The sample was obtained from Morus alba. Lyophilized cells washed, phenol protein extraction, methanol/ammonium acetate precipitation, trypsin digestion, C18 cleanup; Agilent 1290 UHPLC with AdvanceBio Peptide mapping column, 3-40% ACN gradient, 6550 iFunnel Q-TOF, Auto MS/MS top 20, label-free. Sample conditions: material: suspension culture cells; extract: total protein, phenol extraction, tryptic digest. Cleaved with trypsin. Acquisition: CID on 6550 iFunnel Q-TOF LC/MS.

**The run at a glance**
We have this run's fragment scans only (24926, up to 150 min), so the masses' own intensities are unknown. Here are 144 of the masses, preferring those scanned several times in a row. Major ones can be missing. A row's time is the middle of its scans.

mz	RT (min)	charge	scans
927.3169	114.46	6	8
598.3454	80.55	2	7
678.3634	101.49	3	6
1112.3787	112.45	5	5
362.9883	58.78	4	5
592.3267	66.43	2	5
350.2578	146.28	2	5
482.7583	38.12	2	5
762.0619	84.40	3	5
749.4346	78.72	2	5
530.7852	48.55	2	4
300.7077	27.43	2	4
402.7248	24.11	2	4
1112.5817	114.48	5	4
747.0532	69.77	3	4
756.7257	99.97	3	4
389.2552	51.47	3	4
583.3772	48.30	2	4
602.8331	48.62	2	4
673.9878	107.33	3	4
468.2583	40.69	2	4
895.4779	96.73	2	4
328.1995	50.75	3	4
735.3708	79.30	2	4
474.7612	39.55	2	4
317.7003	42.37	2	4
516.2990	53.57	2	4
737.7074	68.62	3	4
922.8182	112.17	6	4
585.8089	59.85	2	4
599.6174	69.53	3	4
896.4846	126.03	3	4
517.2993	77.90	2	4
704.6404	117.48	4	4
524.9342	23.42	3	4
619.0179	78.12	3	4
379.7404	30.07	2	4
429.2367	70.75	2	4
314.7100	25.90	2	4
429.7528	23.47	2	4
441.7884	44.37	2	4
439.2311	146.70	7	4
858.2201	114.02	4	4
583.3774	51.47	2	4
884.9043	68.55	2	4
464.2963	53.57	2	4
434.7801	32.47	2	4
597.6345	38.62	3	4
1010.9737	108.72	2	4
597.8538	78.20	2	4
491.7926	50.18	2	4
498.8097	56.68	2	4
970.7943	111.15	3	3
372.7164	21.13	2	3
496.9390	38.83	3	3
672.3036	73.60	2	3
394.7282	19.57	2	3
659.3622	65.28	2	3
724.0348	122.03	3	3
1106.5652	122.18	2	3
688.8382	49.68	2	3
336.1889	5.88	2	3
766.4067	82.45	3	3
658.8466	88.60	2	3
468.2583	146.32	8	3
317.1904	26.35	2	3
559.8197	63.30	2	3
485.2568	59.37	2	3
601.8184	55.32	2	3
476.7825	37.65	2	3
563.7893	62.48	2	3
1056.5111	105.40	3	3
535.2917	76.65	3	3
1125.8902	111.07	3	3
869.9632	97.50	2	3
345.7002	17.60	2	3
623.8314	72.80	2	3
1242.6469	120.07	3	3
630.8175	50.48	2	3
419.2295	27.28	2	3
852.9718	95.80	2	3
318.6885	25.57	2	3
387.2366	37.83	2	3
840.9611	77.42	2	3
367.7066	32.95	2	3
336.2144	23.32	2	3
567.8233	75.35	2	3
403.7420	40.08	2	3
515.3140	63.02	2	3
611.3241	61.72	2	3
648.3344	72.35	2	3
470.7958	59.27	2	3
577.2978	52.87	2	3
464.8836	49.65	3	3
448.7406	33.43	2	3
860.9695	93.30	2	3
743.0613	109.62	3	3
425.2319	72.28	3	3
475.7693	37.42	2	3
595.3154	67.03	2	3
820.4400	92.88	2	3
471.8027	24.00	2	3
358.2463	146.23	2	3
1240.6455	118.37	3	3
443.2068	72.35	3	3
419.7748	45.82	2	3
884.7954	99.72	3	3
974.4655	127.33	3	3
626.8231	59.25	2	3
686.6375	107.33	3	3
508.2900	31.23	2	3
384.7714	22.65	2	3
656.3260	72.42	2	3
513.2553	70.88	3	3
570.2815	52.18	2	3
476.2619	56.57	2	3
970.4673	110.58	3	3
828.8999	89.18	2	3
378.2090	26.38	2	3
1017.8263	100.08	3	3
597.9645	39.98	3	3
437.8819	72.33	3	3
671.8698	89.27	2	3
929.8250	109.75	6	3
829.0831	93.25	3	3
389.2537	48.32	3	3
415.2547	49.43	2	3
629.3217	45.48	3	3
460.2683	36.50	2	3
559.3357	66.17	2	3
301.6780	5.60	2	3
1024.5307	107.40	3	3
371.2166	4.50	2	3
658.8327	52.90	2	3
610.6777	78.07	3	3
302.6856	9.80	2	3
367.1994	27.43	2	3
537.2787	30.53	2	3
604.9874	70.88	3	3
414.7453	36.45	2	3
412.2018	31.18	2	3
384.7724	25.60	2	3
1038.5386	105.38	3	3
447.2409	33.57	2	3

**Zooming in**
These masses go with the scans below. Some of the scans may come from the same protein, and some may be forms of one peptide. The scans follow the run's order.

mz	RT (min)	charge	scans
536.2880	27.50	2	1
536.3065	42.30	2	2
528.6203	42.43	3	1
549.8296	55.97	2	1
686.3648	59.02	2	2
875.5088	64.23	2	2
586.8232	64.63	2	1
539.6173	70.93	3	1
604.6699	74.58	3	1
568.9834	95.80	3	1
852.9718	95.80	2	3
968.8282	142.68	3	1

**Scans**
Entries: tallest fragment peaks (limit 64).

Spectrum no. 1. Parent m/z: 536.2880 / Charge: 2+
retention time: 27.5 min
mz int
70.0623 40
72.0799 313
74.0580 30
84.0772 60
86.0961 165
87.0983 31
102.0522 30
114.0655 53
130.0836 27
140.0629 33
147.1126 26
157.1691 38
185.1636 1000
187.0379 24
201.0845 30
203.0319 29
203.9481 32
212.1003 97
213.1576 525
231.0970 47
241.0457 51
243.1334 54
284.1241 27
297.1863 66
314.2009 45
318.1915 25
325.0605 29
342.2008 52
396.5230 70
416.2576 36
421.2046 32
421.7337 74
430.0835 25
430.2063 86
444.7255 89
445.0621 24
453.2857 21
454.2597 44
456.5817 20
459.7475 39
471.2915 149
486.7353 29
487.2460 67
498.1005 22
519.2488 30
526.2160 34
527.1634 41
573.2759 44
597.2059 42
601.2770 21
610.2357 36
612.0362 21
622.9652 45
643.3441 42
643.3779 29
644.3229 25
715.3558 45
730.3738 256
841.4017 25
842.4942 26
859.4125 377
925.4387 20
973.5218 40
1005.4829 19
Putative peptide: VLESGDPNLK
Conf.: 99%
Labelled peaks:
147.1126: y(1)
471.2915: y(4)
643.3441: y(6)
730.3738: y(7)
859.4125: y(8)
430.2063: y(8) 2+
213.1576: b(2)
342.2008: b(3)
601.2770: b(6)
454.2597: y(4)-NH3
841.4017: y(8)-H2O
421.2046: y(8)-H2O 2+
185.1636: a(2)
212.1003: internal-PN
243.1334: internal-LE
70.0623: P immonium
72.0799: V immonium
86.0961: L/I immonium
87.0983: L/I immonium M+1

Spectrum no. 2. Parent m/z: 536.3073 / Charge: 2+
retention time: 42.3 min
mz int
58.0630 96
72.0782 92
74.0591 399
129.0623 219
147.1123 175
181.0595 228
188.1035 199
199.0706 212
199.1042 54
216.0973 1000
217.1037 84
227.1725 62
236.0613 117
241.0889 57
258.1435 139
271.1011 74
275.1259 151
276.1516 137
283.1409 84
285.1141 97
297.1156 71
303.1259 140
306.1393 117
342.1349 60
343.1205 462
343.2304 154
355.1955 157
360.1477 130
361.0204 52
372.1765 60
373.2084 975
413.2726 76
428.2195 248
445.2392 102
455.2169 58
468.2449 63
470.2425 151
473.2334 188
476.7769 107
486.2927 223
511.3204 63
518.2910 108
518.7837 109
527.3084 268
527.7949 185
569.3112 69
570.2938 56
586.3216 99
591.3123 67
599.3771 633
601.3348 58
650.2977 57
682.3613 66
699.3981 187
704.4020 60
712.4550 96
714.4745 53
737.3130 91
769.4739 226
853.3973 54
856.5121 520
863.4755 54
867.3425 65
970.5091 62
Putative peptide: TNSGIILPEK
Conf.: 99%
Labelled peaks:
147.1123: y(1)
276.1516: y(2)
373.2084: y(3)
486.2927: y(4)
599.3771: y(5)
712.4550: y(6)
769.4739: y(7)
856.5121: y(8)
216.0973: b(2)
303.1259: b(3)
360.1477: b(4)
473.2334: b(5)
586.3216: b(6)
699.3981: b(7)
258.1435: y(2)-H2O
355.1955: y(3)-H2O
476.7769: y(9)-H2O 2+
199.0706: b(2)-NH3
285.1141: b(3)-H2O
342.1349: b(4)-H2O
343.1205: b(4)-NH3
455.2169: b(5)-H2O
74.0591: a(1)
188.1035: a(2)
445.2392: a(5)
527.3084: prec-H2O 2+
527.7949: prec-NH3 2+
227.1725: internal-II

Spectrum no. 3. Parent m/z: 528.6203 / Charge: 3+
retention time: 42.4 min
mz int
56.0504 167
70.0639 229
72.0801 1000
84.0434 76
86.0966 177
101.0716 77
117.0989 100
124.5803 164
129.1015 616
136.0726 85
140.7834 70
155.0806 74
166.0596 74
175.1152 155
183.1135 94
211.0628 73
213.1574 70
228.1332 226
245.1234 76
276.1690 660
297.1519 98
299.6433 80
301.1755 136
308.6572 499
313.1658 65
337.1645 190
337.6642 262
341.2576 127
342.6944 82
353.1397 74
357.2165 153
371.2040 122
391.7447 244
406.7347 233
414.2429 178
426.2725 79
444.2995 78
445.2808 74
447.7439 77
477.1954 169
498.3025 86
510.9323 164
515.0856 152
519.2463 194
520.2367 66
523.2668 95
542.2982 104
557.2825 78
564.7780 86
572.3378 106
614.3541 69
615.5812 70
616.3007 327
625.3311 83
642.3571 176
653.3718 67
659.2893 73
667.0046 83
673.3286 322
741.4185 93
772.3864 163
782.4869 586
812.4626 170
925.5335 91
Putative peptide: LNSGK[Carbamyl]VVAVGPGATDR
Conf.: 35%
Other candidates: other, 65%
Labelled peaks:
519.2463: y(5)
616.3007: y(6)
308.6572: y(6) 2+
673.3286: y(7)
337.1645: y(7) 2+
772.3864: y(8)
228.1332: b(2)
642.3571: b(6)
741.4185: b(7)
812.4626: b(8)
406.7347: b(8) 2+
297.1519: b(3)-H2O
625.3311: b(6)-NH3
313.1658: b(6)-NH3 2+
70.0639: P immonium
72.0801: V immonium
86.0966: L/I immonium

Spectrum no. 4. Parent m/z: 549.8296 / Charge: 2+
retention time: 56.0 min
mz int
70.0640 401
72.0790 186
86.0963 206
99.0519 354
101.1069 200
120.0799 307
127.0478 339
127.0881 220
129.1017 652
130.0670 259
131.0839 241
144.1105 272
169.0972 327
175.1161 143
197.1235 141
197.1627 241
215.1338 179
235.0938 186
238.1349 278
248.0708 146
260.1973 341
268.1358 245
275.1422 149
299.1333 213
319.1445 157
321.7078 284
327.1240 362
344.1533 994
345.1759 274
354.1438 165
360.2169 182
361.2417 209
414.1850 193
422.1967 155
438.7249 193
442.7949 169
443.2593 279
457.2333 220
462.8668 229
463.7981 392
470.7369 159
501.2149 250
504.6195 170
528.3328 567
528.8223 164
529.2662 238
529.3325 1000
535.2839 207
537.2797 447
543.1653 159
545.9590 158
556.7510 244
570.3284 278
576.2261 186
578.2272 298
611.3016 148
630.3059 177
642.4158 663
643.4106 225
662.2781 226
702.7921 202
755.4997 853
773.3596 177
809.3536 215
Putative peptide: DGK[Carbamyl]LIPATLK
Conf.: 90%
Labelled peaks:
260.1973: y(2)
361.2417: y(3)
529.3325: y(5)
642.4158: y(6)
321.7078: y(6) 2+
755.4997: y(7)
463.7981: y(8) 2+
344.1533: b(3)
457.2333: b(4)
570.3284: b(5)
129.1017: y(1)-H2O
327.1240: b(3)-NH3
70.0640: P immonium
86.0963: L/I immonium
101.1069: K immonium

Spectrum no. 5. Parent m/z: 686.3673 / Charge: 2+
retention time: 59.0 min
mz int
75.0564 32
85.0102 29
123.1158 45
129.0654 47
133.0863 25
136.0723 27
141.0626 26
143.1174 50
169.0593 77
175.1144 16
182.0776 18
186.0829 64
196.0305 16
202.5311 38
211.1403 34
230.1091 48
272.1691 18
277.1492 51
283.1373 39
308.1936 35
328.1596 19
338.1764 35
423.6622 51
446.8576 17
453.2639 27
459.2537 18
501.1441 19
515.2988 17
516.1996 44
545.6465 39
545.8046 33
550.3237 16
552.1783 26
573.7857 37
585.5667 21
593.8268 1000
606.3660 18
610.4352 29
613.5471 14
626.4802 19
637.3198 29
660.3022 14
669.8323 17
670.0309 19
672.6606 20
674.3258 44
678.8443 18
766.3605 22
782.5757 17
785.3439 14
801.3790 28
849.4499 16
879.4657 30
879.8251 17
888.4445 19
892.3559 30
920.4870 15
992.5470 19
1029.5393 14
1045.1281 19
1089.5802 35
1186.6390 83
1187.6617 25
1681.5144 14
Putative peptide: GQPPIIEGELYR
Conf.: 99%
Labelled peaks:
175.1144: y(1)
338.1764: y(2)
637.3198: y(5)
766.3605: y(6)
879.4657: y(7)
992.5470: y(8)
1089.5802: y(9)
1186.6390: y(10)
593.8268: y(10) 2+
186.0829: b(2)
283.1373: b(3)
606.3660: b(6)
169.0593: b(2)-NH3
211.1403: internal-PI
308.1936: internal-PPI
453.2639: internal-PIIE
136.0723: Y immonium

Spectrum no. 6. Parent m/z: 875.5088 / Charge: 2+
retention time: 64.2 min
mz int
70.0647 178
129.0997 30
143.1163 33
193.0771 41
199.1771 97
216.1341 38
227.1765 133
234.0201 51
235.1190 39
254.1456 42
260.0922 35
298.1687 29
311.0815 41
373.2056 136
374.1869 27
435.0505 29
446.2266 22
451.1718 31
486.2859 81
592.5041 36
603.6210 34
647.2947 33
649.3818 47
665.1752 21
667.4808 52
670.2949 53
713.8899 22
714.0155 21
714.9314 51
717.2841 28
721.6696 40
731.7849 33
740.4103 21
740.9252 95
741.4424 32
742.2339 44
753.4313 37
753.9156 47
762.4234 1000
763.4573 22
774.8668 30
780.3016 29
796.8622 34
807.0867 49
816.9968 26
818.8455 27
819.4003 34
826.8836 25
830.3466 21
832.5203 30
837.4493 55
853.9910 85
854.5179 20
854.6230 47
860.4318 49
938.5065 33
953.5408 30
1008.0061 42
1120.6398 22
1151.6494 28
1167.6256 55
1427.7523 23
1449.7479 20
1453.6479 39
Putative peptide: ILPPSK[Carbamyl]TNSGIILPEK
Conf.: 40%
Other candidates: other, 60%
Labelled peaks:
373.2056: y(3)
486.2859: y(4)
713.8899: y(13) 2+
762.4234: y(14) 2+
227.1765: b(2)
1151.6494: b(11)
953.5408: y(9)-NH3
753.4313: y(14)-H2O 2+
753.9156: y(14)-NH3 2+
199.1771: a(2)
70.0647: P immonium

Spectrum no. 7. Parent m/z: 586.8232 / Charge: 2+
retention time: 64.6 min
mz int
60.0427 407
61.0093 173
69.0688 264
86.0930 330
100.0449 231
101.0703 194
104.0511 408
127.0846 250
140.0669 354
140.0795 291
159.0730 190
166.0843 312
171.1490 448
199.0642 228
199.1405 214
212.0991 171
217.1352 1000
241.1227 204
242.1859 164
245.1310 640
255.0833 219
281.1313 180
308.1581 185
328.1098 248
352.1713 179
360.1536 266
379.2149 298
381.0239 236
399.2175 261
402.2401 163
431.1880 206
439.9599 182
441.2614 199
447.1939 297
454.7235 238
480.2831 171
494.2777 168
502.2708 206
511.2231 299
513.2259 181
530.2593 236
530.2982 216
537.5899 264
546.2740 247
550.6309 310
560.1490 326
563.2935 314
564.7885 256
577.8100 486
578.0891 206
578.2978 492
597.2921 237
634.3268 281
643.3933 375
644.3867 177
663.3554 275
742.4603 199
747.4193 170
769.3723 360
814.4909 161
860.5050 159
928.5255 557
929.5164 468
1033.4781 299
Putative peptide: MLDAVIQNIR
Conf.: 99%
Labelled peaks:
402.2401: y(3)
530.2982: y(4)
643.3933: y(5)
742.4603: y(6)
928.5255: y(8)
245.1310: b(2)
360.1536: b(3)
431.1880: b(4)
530.2593: b(5)
217.1352: a(2)
577.8100: prec-H2O 2+
578.2978: prec-NH3 2+
399.2175: internal-LDAV
86.0930: L/I immonium
101.0703: Q immonium
104.0511: M immonium

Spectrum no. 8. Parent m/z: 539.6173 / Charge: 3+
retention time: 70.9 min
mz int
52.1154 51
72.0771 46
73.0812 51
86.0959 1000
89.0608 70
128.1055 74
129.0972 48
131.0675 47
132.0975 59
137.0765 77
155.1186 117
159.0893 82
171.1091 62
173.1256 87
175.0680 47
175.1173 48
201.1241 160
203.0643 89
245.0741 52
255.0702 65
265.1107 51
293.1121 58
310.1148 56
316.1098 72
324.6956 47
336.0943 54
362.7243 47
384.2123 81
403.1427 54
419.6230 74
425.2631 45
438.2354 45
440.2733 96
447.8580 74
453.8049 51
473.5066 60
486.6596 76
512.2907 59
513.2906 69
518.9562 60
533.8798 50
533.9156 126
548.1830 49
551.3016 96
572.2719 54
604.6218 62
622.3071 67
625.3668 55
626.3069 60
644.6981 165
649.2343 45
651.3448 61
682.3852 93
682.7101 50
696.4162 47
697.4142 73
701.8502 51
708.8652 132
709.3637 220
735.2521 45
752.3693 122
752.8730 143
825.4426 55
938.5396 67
Putative peptide: LSDEAYEIALSHIR
Conf.: 99%
Labelled peaks:
175.1173: y(1)
425.2631: y(3)
512.2907: y(4)
625.3668: y(5)
696.4162: y(6)
938.5396: y(8)
551.3016: y(9) 2+
651.3448: y(11) 2+
708.8652: y(12) 2+
752.3693: y(13) 2+
201.1241: b(2)
173.1256: a(2)
403.1427: internal-SDEA
86.0959: L/I immonium
709.3637: y(12) 2+ M+1
752.8730: y(13) 2+ M+1

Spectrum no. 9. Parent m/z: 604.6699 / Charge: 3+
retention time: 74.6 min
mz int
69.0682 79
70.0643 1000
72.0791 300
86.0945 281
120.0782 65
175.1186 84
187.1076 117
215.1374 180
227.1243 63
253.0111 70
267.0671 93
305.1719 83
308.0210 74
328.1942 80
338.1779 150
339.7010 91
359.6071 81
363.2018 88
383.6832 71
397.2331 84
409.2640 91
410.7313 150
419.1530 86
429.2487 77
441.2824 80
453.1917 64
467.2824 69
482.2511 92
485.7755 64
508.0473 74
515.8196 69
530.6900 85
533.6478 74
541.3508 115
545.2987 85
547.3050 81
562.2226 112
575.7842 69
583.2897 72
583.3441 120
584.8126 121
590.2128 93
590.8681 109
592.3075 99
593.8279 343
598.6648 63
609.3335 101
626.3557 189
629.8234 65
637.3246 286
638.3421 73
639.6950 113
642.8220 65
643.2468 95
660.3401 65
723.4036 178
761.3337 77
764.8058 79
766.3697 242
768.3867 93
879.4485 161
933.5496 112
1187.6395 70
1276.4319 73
Putative peptide: VGLK[Carbamyl]GQPPIIEGELYR
Conf.: 45%
Other candidates: [Carbamyl]-VGLKGQPPIIEGELYR, 35%; other, 20%
These differ only in where the modification sits.
Labelled peaks (first sequence):
175.1186: y(1)
338.1779: y(2)
637.3246: y(5)
766.3697: y(6)
383.6832: y(6) 2+
879.4485: y(7)
545.2987: y(9) 2+
593.8279: y(10) 2+
441.2824: b(4)
626.3557: b(6)
723.4036: b(7)
410.7313: b(8) 2+
933.5496: b(9)
467.2824: b(9) 2+
584.8126: y(10)-H2O 2+
609.3335: b(6)-NH3
305.1719: b(6)-NH3 2+
598.6648: prec-H2O 3+
70.0643: P immonium
72.0791: V immonium
86.0945: L/I immonium

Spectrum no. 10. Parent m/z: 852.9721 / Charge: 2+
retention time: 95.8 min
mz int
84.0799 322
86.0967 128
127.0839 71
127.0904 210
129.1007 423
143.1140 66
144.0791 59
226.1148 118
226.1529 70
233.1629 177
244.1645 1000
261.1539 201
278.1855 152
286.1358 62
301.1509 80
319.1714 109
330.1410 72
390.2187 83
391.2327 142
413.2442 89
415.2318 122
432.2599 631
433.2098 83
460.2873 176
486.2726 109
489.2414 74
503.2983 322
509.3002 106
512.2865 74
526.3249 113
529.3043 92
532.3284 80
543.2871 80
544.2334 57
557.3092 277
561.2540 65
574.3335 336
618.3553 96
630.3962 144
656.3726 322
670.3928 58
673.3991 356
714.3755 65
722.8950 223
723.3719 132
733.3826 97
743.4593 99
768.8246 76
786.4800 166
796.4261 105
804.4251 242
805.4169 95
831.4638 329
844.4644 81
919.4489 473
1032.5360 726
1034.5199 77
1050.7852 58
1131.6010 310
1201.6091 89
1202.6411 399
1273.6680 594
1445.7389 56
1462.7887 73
Putative peptide: C[Carbamidomethyl]FVKNRNLIGISQR
Conf.: 90%
Labelled peaks:
503.2983: y(4)
673.3991: y(6)
786.4800: y(7)
805.4169: b(6)
919.4489: b(7)
1032.5360: b(8)
1202.6411: b(10)
486.2726: y(4)-NH3
543.2871: y(5)-NH3
656.3726: y(6)-NH3
844.4644: prec-NH3 2+
84.0799: K-NH3 immonium
86.0967: L/I immonium

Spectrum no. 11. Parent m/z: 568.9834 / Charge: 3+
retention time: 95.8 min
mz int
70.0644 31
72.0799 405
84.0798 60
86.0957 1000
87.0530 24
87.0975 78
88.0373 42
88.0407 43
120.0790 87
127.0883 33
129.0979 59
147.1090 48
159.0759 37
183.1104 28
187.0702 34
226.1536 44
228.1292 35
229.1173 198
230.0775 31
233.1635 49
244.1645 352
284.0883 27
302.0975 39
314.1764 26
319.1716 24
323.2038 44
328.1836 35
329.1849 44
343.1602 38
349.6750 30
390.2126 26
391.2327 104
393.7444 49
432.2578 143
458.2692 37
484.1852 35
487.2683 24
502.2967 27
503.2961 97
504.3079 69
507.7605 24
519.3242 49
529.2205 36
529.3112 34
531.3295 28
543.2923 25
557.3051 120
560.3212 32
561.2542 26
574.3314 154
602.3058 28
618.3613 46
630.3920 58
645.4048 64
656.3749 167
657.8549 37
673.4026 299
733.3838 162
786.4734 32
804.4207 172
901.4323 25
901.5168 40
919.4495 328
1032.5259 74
Same neutral mass as scan 10, at another charge and at about the same time. The peaks in common include scan 10's b(7), b(8), y(4), y(6) and y(7).
Putative peptide: C[Carbamidomethyl]FVKNRNLIGISQR
Conf.: 90%
Labelled peaks:
390.2126: y(3)
503.2961: y(4)
560.3212: y(5)
673.4026: y(6)
786.4734: y(7)
393.7444: y(7) 2+
919.4495: b(7)
1032.5259: b(8)
543.2923: y(5)-NH3
656.3749: y(6)-NH3
901.4323: b(7)-H2O
507.7605: b(8)-H2O 2+
329.1849: internal-ISQ
72.0799: V immonium
84.0798: K-NH3 immonium
86.0957: L/I immonium
120.0790: F immonium
87.0975: L/I immonium M+1

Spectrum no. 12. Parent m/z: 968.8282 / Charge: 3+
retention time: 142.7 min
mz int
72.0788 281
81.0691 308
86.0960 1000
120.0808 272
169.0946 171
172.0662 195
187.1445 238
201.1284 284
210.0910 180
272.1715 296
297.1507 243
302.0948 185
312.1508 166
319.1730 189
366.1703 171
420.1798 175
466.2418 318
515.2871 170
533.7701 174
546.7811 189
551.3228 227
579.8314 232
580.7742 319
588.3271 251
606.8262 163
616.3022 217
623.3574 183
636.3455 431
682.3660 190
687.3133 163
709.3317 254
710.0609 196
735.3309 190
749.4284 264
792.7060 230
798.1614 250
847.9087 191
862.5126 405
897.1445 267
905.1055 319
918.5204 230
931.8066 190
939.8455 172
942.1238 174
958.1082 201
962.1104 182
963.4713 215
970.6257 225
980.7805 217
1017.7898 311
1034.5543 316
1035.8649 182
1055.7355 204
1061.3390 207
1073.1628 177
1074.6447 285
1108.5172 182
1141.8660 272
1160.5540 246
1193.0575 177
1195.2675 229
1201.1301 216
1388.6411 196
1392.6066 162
Putative peptide: QGNIQYVEDIAEGLESGPAALIGLFSGR
Conf.: 90%
Labelled peaks:
319.1730: y(3)
466.2418: y(4)
636.3455: y(6)
749.4284: y(7)
862.5126: y(8)
551.3228: y(11) 2+
579.8314: y(12) 2+
1160.5540: b(10)
687.3133: b(6)-NH3
72.0788: V immonium
86.0960: L/I immonium
120.0808: F immonium

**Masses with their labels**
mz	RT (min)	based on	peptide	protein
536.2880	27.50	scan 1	VLESGDPNLK	NADP-dependent alkenal double bond reductase P2 (W9S476)
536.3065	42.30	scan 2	TNSGIILPEK	Protein groES (W9R2W1)
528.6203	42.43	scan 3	LNSGK[Carbamyl]VVAVGPGATDR (only a guess)	Protein groES (W9R2W1), if the peptide is right
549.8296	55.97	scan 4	DGK[Carbamyl]LIPATLK	Protein groES (W9R2W1)
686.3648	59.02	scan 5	GQPPIIEGELYR	CS domain-containing protein (W9RP37)
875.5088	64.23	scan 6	ILPPSK[Carbamyl]TNSGIILPEK (only a guess)	Protein groES (W9R2W1), if the peptide is right
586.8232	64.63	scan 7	MLDAVIQNIR	a variant or close relative of NADP-dependent alkenal double bond reductase P2 (W9S476)
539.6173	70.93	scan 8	LSDEAYEIALSHIR	ATP-dependent zinc metalloprotease FTSH 2 (W9RHR9)
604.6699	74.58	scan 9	VGLK[Carbamyl]GQPPIIEGELYR (only a guess)	CS domain-containing protein (W9RP37), if the peptide is right
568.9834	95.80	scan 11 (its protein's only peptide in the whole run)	C[Carbamidomethyl]FVKNRNLIGISQR	Cell division cycle protein 123-like protein (W9S4P3) (rests on one peptide)
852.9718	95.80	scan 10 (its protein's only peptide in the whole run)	C[Carbamidomethyl]FVKNRNLIGISQR	Cell division cycle protein 123-like protein (W9S4P3) (rests on one peptide)
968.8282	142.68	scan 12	QGNIQYVEDIAEGLESGPAALIGLFSGR	NADP-dependent alkenal double bond reductase P2 (W9S476)

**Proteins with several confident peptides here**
- Scans 1, 7 and 12: 3 peptides of NADP-dependent alkenal double bond reductase P2 (L484_020362, W9S476, Morus notabilis) or of its close relatives.
- Scans 2 and 4: 2 peptides of Protein groES (L484_013551, W9R2W1, Morus notabilis). These scans cover residues 23-32 and 52-61 of its 97 residues. Scans 3 and 6 may belong here too.